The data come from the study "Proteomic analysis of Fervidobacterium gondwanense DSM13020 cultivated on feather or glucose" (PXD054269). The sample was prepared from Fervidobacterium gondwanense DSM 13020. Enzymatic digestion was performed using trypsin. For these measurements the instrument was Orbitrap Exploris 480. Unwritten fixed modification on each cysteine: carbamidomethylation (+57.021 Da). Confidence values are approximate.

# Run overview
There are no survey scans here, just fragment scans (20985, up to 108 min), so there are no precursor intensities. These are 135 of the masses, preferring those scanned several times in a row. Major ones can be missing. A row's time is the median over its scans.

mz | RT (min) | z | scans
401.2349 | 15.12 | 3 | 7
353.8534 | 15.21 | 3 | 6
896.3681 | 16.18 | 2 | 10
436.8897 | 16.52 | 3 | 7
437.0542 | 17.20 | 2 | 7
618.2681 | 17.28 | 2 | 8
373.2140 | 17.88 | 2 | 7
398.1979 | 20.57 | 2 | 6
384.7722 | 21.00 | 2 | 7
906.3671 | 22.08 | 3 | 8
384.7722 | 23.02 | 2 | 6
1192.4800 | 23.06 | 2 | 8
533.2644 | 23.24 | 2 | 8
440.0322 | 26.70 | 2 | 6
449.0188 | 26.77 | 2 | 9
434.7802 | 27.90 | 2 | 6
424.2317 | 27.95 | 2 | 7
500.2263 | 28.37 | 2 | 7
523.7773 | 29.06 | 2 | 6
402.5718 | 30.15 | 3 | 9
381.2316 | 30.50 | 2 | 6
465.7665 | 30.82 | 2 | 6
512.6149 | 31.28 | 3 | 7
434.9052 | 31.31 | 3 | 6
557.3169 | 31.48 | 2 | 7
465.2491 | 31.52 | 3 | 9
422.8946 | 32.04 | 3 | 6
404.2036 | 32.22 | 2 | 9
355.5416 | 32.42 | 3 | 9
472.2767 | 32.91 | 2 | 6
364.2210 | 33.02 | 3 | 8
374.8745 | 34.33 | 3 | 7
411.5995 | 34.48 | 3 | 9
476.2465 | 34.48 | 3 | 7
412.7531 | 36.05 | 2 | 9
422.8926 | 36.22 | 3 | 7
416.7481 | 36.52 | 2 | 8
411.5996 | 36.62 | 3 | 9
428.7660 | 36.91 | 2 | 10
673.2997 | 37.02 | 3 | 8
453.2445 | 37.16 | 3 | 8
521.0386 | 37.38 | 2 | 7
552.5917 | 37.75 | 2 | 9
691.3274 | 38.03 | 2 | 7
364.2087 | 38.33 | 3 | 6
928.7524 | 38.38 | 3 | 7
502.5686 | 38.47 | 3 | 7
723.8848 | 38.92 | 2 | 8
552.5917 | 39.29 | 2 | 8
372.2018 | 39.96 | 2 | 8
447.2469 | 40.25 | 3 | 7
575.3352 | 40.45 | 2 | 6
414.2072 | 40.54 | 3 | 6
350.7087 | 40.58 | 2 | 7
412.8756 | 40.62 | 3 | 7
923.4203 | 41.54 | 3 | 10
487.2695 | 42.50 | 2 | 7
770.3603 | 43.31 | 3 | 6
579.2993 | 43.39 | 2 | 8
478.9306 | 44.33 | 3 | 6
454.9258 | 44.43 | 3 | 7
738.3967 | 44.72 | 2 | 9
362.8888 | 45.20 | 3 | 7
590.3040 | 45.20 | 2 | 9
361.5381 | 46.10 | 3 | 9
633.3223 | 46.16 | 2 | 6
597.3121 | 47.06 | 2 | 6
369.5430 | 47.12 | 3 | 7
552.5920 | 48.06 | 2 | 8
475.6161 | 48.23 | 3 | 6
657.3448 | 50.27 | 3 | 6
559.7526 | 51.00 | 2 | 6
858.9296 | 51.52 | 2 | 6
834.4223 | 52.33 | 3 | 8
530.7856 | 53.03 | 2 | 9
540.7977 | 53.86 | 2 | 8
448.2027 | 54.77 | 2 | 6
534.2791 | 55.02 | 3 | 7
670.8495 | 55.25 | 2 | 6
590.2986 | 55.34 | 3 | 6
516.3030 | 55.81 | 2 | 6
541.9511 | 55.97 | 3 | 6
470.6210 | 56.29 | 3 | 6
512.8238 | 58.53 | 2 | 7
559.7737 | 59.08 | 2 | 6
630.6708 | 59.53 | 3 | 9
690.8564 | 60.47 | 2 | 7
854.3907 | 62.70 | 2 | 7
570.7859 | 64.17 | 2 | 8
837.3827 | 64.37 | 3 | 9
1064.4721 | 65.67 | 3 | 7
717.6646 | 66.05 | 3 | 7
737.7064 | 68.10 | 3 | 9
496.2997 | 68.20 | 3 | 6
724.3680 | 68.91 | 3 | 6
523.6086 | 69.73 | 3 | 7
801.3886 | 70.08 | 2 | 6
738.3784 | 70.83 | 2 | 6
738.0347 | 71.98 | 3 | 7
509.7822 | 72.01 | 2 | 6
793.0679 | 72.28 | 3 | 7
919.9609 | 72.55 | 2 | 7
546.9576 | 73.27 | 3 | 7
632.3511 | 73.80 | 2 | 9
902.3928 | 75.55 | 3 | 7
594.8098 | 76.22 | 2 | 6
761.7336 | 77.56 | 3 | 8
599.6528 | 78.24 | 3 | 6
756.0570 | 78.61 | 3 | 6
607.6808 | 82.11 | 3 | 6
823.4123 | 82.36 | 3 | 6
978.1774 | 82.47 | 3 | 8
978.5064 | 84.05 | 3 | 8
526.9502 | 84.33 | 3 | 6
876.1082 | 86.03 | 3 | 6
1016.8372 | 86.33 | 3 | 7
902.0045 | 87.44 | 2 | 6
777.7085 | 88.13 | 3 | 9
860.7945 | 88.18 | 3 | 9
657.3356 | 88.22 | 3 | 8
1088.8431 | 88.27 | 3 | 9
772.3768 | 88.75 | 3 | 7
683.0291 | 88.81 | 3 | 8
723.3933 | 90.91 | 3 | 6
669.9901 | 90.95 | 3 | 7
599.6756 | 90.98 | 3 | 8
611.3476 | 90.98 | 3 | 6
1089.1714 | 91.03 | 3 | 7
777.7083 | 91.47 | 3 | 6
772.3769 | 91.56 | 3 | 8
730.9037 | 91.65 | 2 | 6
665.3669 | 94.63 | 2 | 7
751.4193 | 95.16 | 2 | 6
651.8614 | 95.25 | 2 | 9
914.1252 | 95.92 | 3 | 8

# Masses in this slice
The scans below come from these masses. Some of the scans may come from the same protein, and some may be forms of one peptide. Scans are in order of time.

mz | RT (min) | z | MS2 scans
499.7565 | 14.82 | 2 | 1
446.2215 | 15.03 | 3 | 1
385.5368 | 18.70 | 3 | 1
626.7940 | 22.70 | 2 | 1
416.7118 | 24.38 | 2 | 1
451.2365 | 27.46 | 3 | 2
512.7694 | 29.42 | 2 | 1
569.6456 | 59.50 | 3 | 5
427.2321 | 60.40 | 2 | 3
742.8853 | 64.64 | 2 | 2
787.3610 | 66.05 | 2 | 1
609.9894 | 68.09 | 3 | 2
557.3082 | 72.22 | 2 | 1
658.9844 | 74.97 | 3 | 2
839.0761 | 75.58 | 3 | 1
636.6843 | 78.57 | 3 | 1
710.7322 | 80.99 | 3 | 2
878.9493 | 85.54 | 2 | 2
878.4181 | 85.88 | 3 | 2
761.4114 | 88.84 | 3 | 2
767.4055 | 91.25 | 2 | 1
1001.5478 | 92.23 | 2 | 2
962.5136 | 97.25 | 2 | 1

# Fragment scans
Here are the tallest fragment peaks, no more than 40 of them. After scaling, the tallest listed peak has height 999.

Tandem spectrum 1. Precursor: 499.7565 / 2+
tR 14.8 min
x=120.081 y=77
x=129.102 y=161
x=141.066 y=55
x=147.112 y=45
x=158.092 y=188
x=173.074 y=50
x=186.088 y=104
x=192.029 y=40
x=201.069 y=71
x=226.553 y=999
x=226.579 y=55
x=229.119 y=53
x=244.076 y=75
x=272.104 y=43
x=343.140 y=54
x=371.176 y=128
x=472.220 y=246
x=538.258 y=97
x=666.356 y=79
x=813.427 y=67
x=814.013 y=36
Peak assignments: y1 +K (147.112); y4 +YNN (538.258); y5 +K (666.356); y6 +F (813.427); b2 +NA (186.088); y1-H2O (129.102); a2 (158.092); imm(F) (120.081)
Top candidate: NAFKYNNK
Certainty: 0.99
From: Carbohydrate ABC transporter substrate-binding protein, CUT1 family (SAMN02745226_00441, A0A1M7S4G9)

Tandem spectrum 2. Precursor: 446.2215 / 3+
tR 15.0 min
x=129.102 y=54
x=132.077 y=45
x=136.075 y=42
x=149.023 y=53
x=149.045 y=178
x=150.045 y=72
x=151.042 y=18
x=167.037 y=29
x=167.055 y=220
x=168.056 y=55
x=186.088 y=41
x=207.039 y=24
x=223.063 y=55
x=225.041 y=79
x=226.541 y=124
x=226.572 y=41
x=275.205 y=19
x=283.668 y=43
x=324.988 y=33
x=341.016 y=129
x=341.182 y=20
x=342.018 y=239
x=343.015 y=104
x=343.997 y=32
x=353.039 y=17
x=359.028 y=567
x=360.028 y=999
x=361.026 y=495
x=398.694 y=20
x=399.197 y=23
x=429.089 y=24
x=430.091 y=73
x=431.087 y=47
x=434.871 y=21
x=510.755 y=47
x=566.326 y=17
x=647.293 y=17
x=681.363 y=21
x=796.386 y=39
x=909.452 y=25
Peak assignments: y2 +KK (275.205); y4 +YQ (566.326); y4++ (283.668); y5 +D (681.363); y5++ (341.182); y6 +D (796.386); y6++ (398.694); y7 +L (909.452); y1-H2O (129.102); y8-NH3++ (510.755); imm(Y) (136.075)
Top candidate: NQGQLDDYQKK
Certainty: 0.90
From: Carbohydrate ABC transporter substrate-binding protein, CUT1 family (SAMN02745226_00441, A0A1M7S4G9)

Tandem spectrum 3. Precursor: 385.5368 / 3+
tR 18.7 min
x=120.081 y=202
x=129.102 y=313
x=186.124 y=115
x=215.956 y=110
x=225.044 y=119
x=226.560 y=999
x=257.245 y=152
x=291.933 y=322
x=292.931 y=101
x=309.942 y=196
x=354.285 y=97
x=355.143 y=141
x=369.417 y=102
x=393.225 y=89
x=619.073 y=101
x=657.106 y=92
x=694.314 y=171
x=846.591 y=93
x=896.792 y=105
Peak assignments: y3 +AFR (393.225); y6 +DAD (694.314); imm(F) (120.081)
Top candidate: KFGKDADAFR
Certainty: 0.60
From: Carbohydrate ABC transporter substrate-binding protein, CUT1 family (SAMN02745226_00441, A0A1M7S4G9), if the peptide is right

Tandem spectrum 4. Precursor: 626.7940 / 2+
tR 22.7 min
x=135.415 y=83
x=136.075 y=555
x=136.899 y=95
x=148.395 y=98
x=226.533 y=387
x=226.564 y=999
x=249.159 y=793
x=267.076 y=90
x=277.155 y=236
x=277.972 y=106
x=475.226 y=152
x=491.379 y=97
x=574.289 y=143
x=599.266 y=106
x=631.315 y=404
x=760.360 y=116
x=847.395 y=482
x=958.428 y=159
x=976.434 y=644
Peak assignments: y4 (475.226); y6 +GV (631.315); y7 +E (760.360); y8 +S (847.395); y9 +E (976.434); b2 +LY (277.155); y9-H2O (958.428); a2 (249.159); imm(Y) (136.075)
Top candidate: LYESEGVENGR
Certainty: 0.99
From: Carbohydrate ABC transporter substrate-binding protein, CUT1 family (SAMN02745226_00441, A0A1M7S4G9)

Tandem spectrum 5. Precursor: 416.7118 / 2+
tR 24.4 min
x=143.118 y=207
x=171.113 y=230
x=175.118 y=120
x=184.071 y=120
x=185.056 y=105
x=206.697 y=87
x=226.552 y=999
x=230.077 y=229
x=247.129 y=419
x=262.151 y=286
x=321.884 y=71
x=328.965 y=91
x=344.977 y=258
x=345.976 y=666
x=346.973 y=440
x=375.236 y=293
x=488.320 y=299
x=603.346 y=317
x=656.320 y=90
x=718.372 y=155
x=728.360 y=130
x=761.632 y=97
Peak assignments: y1 +R (175.118); y2 +S (262.151); y3 +I (375.236); y4 +L (488.320); y5 +D (603.346); y6 +D (718.372); b2 +ND (230.077)
Top candidate: NDDLISR
Certainty: 0.99
From: Glycogen synthase (glgA, A0A1M7T4Q8)

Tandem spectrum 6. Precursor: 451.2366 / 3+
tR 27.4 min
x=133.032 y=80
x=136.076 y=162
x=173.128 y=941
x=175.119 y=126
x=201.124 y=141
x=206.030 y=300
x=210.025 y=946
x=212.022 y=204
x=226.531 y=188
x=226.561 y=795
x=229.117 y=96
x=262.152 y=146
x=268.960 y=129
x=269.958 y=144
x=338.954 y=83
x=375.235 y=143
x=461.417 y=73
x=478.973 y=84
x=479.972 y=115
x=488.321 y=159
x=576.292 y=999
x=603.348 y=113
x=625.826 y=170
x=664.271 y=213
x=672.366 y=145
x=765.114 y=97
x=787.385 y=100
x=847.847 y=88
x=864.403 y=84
Against scan 5, this peptide measures about 519.28 Da heavier. Recurring here: that scan's y1, y2, y3, y4 and y5.
Peak assignments: y1 +R (175.119); y2 +S (262.152); y3 +I (375.235); y4 +L (488.321); y5 +D (603.348); y9++ (576.292); y10++ +V (625.826); b2 +TV (201.124); a2 (173.128); internal DL (229.117); imm(Y) (136.076)
Top candidate: TVYRNDDLISR
Certainty: 0.99
From: Glycogen synthase (glgA, A0A1M7T4Q8)

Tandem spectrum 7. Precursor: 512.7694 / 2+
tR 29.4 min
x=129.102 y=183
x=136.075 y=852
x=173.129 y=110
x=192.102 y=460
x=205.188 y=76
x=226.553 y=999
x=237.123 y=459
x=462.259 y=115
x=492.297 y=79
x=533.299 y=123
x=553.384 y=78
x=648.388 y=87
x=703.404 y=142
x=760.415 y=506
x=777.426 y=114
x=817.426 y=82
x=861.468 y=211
Peak assignments: y4 (462.259); y5 +A (533.299); y7 +GL (703.404); y8 +G (760.415); y9 +T (861.468); y1-H2O (129.102); a2 (237.123); imm(Y) (136.075)
Top candidate: YTGGLADTVK
Certainty: 0.99
From: Glycogen synthase (glgA, A0A1M7T4Q8)

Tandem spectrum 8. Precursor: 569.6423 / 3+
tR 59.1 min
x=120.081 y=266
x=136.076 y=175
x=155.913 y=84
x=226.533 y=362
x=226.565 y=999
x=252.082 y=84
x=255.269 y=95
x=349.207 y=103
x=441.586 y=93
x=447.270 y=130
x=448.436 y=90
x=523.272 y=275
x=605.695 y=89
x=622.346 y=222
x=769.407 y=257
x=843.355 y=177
Peak assignments: y3 +TTK (349.207); y5 +SS (523.272); y7 +FV (769.407); b4 (447.270); imm(F) (120.081); imm(Y) (136.076)
Top candidate: LPVHINYTFVSSTTK
Certainty: 0.90
From: Carbohydrate ABC transporter substrate-binding protein, CUT1 family (SAMN02745226_00441, A0A1M7S4G9)

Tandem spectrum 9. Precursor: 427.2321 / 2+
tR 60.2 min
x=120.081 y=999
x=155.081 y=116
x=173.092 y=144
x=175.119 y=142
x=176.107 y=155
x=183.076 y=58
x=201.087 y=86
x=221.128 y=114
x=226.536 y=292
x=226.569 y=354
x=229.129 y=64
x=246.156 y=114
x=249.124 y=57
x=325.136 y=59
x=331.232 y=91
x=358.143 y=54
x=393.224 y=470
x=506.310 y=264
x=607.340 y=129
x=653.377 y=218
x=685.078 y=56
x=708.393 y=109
Peak assignments: y1 +R (175.119); y2 +A (246.156); y3 +F (393.224); y4 +L (506.310); y5 +F (653.377); b2 +EA (201.087); y2-NH3 (229.129); b2-H2O (183.076); a2 (173.092); imm(F) (120.081)
Top candidate: EAFLFAR
Certainty: 0.99
From: Carbohydrate ABC transporter substrate-binding protein, CUT1 family (SAMN02745226_00441, A0A1M7S4G9)

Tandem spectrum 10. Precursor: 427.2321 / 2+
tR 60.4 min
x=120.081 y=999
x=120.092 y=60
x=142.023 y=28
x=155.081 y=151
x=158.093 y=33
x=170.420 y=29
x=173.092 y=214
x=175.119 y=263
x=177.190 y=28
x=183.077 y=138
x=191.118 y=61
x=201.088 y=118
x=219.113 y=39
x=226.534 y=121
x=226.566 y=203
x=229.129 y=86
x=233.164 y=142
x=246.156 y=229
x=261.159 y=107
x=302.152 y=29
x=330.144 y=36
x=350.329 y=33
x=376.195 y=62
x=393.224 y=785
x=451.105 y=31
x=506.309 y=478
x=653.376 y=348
Same precursor as scan 9 and at about the same time. Shared peaks include scan 9's b2, y1, y2, y3, y4 and y5.
Peak assignments: y1 +R (175.119); y2 +A (246.156); y3 +F (393.224); y4 +L (506.309); y5 +F (653.376); b2 +EA (201.088); y1-NH3 (158.093); y2-NH3 (229.129); y3-NH3 (376.195); b2-H2O (183.077); b3-H2O (330.144); a2 (173.092); internal AF-CO (191.118); internal AF (219.113); internal FL-CO (233.164); internal FL (261.159); imm(F) (120.081)
Top candidate: EAFLFAR
Certainty: 0.99
From: Carbohydrate ABC transporter substrate-binding protein, CUT1 family (SAMN02745226_00441, A0A1M7S4G9)

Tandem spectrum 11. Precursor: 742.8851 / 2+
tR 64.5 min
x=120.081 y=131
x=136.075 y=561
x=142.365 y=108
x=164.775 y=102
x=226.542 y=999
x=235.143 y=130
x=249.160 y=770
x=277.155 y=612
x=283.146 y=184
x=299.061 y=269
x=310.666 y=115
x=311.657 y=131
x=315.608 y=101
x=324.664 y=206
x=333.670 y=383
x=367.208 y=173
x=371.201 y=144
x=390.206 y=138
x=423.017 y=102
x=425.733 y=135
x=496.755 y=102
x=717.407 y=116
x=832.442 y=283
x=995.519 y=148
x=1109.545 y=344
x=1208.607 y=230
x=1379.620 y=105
Peak assignments: y6 (717.407); y7 +D (832.442); y8 +Y (995.519); y9 +N (1109.545); y10 +V (1208.607); b2 +IY (277.155); a2 (249.160); imm(Y) (136.075)
Top candidate: IYVNYDLNTIEK
Certainty: 0.90
From: Glycogen synthase (glgA, A0A1M7T4Q8)

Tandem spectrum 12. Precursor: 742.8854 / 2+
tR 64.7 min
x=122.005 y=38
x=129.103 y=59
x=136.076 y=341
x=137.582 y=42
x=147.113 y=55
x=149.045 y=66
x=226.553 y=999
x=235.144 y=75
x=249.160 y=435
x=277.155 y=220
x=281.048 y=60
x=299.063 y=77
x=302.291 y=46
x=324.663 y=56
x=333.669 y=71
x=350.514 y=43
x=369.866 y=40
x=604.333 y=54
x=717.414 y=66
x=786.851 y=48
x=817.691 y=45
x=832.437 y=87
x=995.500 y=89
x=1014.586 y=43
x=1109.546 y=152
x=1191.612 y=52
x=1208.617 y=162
The same precursor as scan 11 and at about the same time. Recurring here: scan 11's b2, y6, y7, y9 and y10.
Peak assignments: y1 +K (147.113); y5 (604.333); y6 +L (717.414); y7 +D (832.437); y9 +NY (1109.546); y10 +V (1208.617); b2 +IY (277.155); y1-H2O (129.103); b10-H2O (1191.612); a2 (249.160); imm(Y) (136.076)
Top candidate: IYVNYDLNTIEK
Certainty: 0.99
From: Glycogen synthase (glgA, A0A1M7T4Q8)

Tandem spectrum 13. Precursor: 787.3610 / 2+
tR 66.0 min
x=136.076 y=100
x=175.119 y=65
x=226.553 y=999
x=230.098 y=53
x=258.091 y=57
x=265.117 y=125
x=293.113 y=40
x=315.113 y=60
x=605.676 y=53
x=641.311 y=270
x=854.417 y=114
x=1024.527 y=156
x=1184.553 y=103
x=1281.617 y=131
Peak assignments: y1 +R (175.119); y7 (854.417); y9 +GL (1024.527); y10 +C (1184.553); y11 +P (1281.617); y11++ (641.311); b2 +YE (293.113); a2 (265.117); internal PC-CO (230.098); internal PC (258.091); internal PCG (315.113); imm(Y) (136.076)
Top candidate: YEPCGLGQMYSLR
Certainty: 0.90
From: Glycogen synthase (glgA, A0A1M7T4Q8)

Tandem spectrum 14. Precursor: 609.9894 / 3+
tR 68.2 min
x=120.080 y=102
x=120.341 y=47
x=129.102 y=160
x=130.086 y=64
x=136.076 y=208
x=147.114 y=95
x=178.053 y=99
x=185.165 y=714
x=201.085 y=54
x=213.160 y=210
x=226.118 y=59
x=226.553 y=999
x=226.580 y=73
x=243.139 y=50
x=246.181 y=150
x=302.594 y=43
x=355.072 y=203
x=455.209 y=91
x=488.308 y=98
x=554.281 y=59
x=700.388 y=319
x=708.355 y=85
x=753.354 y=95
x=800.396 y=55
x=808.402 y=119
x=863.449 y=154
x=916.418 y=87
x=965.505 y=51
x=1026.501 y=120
Peak assignments: y1 +K (147.114); y2 +V (246.181); y4 +IE (488.308); y6 +PD (700.388); y7 +Y (863.449); y8 +Y (1026.501); y11++ +FNK (708.355); y13++ +AE (808.402); b2 +LV (213.160); b8 (965.505); y1-H2O (129.102); y1-NH3 (130.086); a2 (185.165); internal AE (201.085); internal PDIEV (554.281); imm(F) (120.080); imm(Y) (136.076)
Top candidate: LVAEFNKYYPDIEVK
Certainty: 0.99
From: Carbohydrate ABC transporter substrate-binding protein, CUT1 family (SAMN02745226_00441, A0A1M7S4G9)

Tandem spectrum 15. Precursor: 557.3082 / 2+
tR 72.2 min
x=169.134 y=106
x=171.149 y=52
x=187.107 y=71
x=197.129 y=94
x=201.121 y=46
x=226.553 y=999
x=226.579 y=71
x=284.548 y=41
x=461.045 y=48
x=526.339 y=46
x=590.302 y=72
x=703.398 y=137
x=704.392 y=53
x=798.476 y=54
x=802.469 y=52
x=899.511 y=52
Peak assignments: y5 (590.302); y6 +I (703.398); y7 +V (802.469); y8 +P (899.511); a2 (187.107)
Top candidate: DVPVIGMINR
Certainty: 0.90
From: Glycogen synthase (glgA, A0A1M7T4Q8)

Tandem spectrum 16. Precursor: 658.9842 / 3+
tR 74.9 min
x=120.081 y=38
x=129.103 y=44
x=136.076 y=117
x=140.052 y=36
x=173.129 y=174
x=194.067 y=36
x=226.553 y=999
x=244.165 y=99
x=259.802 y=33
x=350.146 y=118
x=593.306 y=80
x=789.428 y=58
Peak assignments: y2 +PK (244.165); y5 +PHD (593.306); y7 +PV (789.428); y1-H2O (129.103); a2 (173.129); internal PHD (350.146); imm(F) (120.081); imm(Y) (136.076)
Top candidate: TVPWNFDYYPVPHDPK
Certainty: 0.60
From: Carbohydrate ABC transporter substrate-binding protein, CUT1 family (SAMN02745226_00441, A0A1M7S4G9), if the peptide is right

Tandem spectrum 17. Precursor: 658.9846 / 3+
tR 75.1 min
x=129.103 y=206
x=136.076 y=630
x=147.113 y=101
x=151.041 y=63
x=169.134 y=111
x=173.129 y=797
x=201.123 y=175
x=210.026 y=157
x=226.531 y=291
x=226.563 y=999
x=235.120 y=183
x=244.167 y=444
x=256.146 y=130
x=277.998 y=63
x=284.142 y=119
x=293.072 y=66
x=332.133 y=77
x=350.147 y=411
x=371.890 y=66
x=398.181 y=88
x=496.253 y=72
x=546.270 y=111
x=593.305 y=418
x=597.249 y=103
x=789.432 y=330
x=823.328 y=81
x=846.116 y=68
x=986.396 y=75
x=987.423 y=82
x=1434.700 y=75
Peak assignments: y1 +K (147.113); y2 +P (244.167); y4 +HD (496.253); y5 +P (593.305); y7 +PV (789.432); b2 +TV (201.123); y1-H2O (129.103); a2 (173.129); internal PH (235.120); internal PW-CO (256.146); internal PW (284.142); internal PHD (350.147); internal PWN (398.181); internal PVPHD (546.270); imm(Y) (136.076)
Top candidate: TVPWNFDYYPVPHDPK
Certainty: 0.90
From: Carbohydrate ABC transporter substrate-binding protein, CUT1 family (SAMN02745226_00441, A0A1M7S4G9)

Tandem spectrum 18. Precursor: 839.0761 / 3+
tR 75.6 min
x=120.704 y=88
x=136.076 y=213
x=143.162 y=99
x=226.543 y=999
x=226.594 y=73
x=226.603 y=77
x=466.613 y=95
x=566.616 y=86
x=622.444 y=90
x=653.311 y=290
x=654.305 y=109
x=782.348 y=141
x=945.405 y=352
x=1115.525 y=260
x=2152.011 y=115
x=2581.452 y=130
Peak assignments: y5 (653.311); y6 +E (782.348); y7 +Y (945.405); y9 +GI (1115.525); y3-NH3++ (226.603); imm(Y) (136.076)
Top candidate: AASMITIHNLGYQGIYEPSYMR
Certainty: 0.60
From: Glycogen synthase (glgA, A0A1M7T4Q8), if the peptide is right

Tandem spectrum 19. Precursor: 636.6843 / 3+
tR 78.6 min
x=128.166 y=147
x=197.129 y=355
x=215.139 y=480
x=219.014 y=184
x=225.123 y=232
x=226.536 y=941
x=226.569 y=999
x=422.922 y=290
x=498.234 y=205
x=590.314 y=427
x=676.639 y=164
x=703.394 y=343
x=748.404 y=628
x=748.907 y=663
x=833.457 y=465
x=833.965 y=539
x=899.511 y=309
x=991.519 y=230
Peak assignments: y6 (703.394); y8 +PV (899.511); y13++ (748.404); y15++ +GL (833.457); b2-H2O (225.123); b9-H2O (991.519); a2 (215.139); internal VP (197.129); y13++ 13C (748.907); y15++ 13C (833.965)
Top candidate: ELGLPERDVPVIGMINR
Certainty: 0.90
From: Glycogen synthase (glgA, A0A1M7T4Q8)

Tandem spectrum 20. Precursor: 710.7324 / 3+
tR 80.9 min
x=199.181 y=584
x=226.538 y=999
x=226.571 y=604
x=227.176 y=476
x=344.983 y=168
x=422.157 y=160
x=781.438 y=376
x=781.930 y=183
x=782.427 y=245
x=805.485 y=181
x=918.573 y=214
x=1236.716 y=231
Peak assignments: y8 (805.485); y9 +L (918.573); y12 +NGF (1236.716); y15++ +PDI (781.438); b2 +II (227.176); a2 (199.181)
Top candidate: IIVNEPDINGFLTATVSAKK
Certainty: 0.90
From: Carbohydrate ABC transporter substrate-binding protein, CUT1 family (SAMN02745226_00441, A0A1M7S4G9)

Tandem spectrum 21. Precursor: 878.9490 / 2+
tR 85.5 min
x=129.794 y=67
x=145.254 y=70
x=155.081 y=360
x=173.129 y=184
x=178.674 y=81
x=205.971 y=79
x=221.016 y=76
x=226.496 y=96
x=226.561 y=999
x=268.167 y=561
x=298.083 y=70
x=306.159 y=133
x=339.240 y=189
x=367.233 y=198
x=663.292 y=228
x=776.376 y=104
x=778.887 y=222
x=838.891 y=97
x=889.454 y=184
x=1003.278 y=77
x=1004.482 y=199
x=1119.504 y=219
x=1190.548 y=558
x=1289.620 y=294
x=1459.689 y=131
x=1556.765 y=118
Peak assignments: y2 +MR (306.159); y5 +NQD (663.292); y6 +I (776.376); y7 +L (889.454); y8 +D (1004.482); y9 +D (1119.504); y10 +A (1190.548); y11 +V (1289.620); y14 +PGL (1556.765); y14++ (778.887); a2 (173.129); internal PG (155.081); internal IPG (268.167); internal PGLV (367.233)
Top candidate: SIPGLVADDLINQDMR
Certainty: 0.99
From: Carbohydrate ABC transporter substrate-binding protein, CUT1 family (SAMN02745226_00441, A0A1M7S4G9)

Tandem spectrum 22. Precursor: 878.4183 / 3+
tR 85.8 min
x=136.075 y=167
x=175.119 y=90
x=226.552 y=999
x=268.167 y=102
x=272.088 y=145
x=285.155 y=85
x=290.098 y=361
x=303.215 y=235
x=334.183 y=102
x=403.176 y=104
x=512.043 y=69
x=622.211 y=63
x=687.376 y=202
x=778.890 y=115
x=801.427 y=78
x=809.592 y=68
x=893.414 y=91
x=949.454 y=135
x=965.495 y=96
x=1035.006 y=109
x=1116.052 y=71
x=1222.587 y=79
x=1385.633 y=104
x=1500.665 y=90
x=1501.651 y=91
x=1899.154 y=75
Peak assignments: y1 +R (175.119); y2 +K (303.215); y6 (687.376); y7 +N (801.427); y10 +EEY (1222.587); y11 +Y (1385.633); y12 +D (1500.665); y16++ (949.454); y19++ +YGI (1116.052); b3 +SSD (290.098); b4 +L (403.176); b3-H2O (272.088); internal LNG (285.155); imm(Y) (136.075)
Top candidate: SSDLYGILNGIDYEEYNPATDKR
Certainty: 0.90
From: Glycogen synthase (glgA, A0A1M7T4Q8)

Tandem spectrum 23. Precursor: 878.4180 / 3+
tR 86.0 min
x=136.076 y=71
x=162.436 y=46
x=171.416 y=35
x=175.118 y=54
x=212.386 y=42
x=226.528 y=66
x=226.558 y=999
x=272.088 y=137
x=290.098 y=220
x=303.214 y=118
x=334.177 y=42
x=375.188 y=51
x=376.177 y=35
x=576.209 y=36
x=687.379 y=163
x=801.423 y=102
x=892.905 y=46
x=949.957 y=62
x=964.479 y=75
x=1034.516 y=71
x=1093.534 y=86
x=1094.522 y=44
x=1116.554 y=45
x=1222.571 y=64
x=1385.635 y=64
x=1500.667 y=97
Same precursor as scan 22 and at about the same time. Shared peaks include that scan's b3, y1, y2, y6, y7, y10, y11 and y12.
Peak assignments: y1 +R (175.118); y2 +K (303.214); y6 (687.379); y7 +N (801.423); y8 +Y (964.479); y9 +E (1093.534); y10 +E (1222.571); y11 +Y (1385.635); y12 +D (1500.667); y15++ +NGI (892.905); y18++ +GIL (1034.516); b3 +SSD (290.098); b3-H2O (272.088); b11-NH3 (1116.554); internal LYG (334.177); imm(Y) (136.076)
Top candidate: SSDLYGILNGIDYEEYNPATDKR
Certainty: 0.99
From: Glycogen synthase (glgA, A0A1M7T4Q8)

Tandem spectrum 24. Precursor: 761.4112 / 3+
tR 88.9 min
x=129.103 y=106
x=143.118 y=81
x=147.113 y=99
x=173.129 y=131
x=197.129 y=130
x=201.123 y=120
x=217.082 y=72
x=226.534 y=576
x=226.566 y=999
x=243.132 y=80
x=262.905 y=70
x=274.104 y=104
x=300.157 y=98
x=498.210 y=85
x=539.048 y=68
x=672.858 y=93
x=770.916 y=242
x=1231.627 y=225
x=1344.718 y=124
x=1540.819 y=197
Peak assignments: y1 +K (147.113); y10 (1231.627); y11 +L (1344.718); y11++ (672.858); y13 +PV (1540.819); y13++ (770.916); b2 +LS (201.123); y1-H2O (129.103); a2 (173.129); internal SEG (274.104); internal EGI (300.157)
Top candidate: LSEGIELPVLSTTEKFDIYK
Certainty: 0.90
From: Glycogen synthase (glgA, A0A1M7T4Q8)

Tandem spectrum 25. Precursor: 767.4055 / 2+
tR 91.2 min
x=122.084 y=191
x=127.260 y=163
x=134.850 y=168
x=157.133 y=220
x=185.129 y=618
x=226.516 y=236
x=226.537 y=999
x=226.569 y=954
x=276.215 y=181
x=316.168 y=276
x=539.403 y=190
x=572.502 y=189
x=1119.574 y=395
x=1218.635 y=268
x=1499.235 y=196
Peak assignments: y9 (1119.574); y10 +V (1218.635); b2 +IA (185.129); b3 +M (316.168); a2 (157.133)
Top candidate: IAMVSYEVYLFAK
Certainty: 0.90
From: Glycogen synthase (glgA, A0A1M7T4Q8)

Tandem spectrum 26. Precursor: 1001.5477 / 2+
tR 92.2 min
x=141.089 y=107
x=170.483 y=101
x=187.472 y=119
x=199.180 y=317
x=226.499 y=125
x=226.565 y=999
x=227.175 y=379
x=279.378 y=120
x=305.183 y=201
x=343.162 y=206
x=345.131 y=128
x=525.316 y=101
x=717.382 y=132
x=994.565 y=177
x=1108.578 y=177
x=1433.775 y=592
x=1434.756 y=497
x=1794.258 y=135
Peak assignments: y3 +SAK (305.183); y10 (994.565); y11 +N (1108.578); y14 +PDI (1433.775); y14++ (717.382); b2 +II (227.175); a2 (199.180); internal VNE (343.162)
Top candidate: IIVNEPDINGFLTATVSAK
Certainty: 0.90
From: Carbohydrate ABC transporter substrate-binding protein, CUT1 family (SAMN02745226_00441, A0A1M7S4G9)

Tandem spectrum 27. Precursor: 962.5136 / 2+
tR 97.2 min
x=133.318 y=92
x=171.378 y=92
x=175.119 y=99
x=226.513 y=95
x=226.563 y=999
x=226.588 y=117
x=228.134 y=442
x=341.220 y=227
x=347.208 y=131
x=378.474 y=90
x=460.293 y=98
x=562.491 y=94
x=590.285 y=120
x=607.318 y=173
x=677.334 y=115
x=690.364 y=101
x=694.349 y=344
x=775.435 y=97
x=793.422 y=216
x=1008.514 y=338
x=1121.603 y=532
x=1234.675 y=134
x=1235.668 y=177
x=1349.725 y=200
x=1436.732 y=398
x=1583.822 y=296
Peak assignments: y1 +R (175.119); y5 (607.318); y6 +S (694.349); y7 +V (793.422); y9 +NT (1008.514); y10 +I (1121.603); y11 +I (1234.675); y12 +D (1349.725); y13 +S (1436.732); y14 +F (1583.822); b3 +GGI (228.134); b4 +I (341.220); y5-NH3 (590.285); y6-NH3 (677.334); y11 13C (1235.668)
Top candidate: GGIIFSDIINTVSPTYAR
Certainty: 0.99
From: Glycogen synthase (glgA, A0A1M7T4Q8)

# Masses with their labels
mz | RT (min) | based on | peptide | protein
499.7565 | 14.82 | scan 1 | NAFKYNNK | Carbohydrate ABC transporter substrate-binding protein, CUT1 family (A0A1M7S4G9)
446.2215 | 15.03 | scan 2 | NQGQLDDYQKK | Carbohydrate ABC transporter substrate-binding protein, CUT1 family (A0A1M7S4G9)
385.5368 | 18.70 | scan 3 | KFGKDADAFR (uncertain) | Carbohydrate ABC transporter substrate-binding protein, CUT1 family (A0A1M7S4G9), if the peptide is right
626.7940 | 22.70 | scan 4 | LYESEGVENGR | Carbohydrate ABC transporter substrate-binding protein, CUT1 family (A0A1M7S4G9)
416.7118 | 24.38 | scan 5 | NDDLISR | glgA
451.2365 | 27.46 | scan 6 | TVYRNDDLISR | glgA
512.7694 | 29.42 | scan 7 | YTGGLADTVK | glgA
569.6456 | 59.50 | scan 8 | LPVHINYTFVSSTTK | Carbohydrate ABC transporter substrate-binding protein, CUT1 family (A0A1M7S4G9)
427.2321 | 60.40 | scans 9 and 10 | EAFLFAR | Carbohydrate ABC transporter substrate-binding protein, CUT1 family (A0A1M7S4G9)
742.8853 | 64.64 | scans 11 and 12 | IYVNYDLNTIEK | glgA
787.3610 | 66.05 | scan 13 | YEPCGLGQMYSLR | glgA
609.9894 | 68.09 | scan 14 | LVAEFNKYYPDIEVK | Carbohydrate ABC transporter substrate-binding protein, CUT1 family (A0A1M7S4G9)
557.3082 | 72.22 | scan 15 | DVPVIGMINR | glgA
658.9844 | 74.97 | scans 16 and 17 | TVPWNFDYYPVPHDPK | Carbohydrate ABC transporter substrate-binding protein, CUT1 family (A0A1M7S4G9)
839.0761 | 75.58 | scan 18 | AASMITIHNLGYQGIYEPSYMR (uncertain) | glgA, if the peptide is right
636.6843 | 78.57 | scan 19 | ELGLPERDVPVIGMINR | glgA
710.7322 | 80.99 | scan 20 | IIVNEPDINGFLTATVSAKK | Carbohydrate ABC transporter substrate-binding protein, CUT1 family (A0A1M7S4G9)
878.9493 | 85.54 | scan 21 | SIPGLVADDLINQDMR | Carbohydrate ABC transporter substrate-binding protein, CUT1 family (A0A1M7S4G9)
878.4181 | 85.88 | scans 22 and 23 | SSDLYGILNGIDYEEYNPATDKR | glgA
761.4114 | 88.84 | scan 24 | LSEGIELPVLSTTEKFDIYK | glgA
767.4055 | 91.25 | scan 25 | IAMVSYEVYLFAK | glgA
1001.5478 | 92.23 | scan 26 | IIVNEPDINGFLTATVSAK | Carbohydrate ABC transporter substrate-binding protein, CUT1 family (A0A1M7S4G9)
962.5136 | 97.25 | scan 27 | GGIIFSDIINTVSPTYAR | glgA

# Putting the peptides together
- Scans 1, 2, 4, 8, 9, 10, 14, 17, 20, 21 and 26: 10 peptides of Carbohydrate ABC transporter substrate-binding protein, CUT1 family (SAMN02745226_00441, A0A1M7S4G9). These scans cover residues 38-72, 116-123, 225-251, 279-294, 299-313, 317-323 and 338-348 of its 462 residues. Scans 3 and 16 may belong here too.
- Scans 5, 6, 7, 11, 12, 13, 15, 19, 22, 23, 24, 25 and 27: 11 peptides of Glycogen synthase (glgA, A0A1M7T4Q8). These scans cover residues 3-15, 61-80, 152-162, 209-226, 245-279, 290-306, 382-394 and 403-412 of its 484 residues. Scan 18 may belong here too.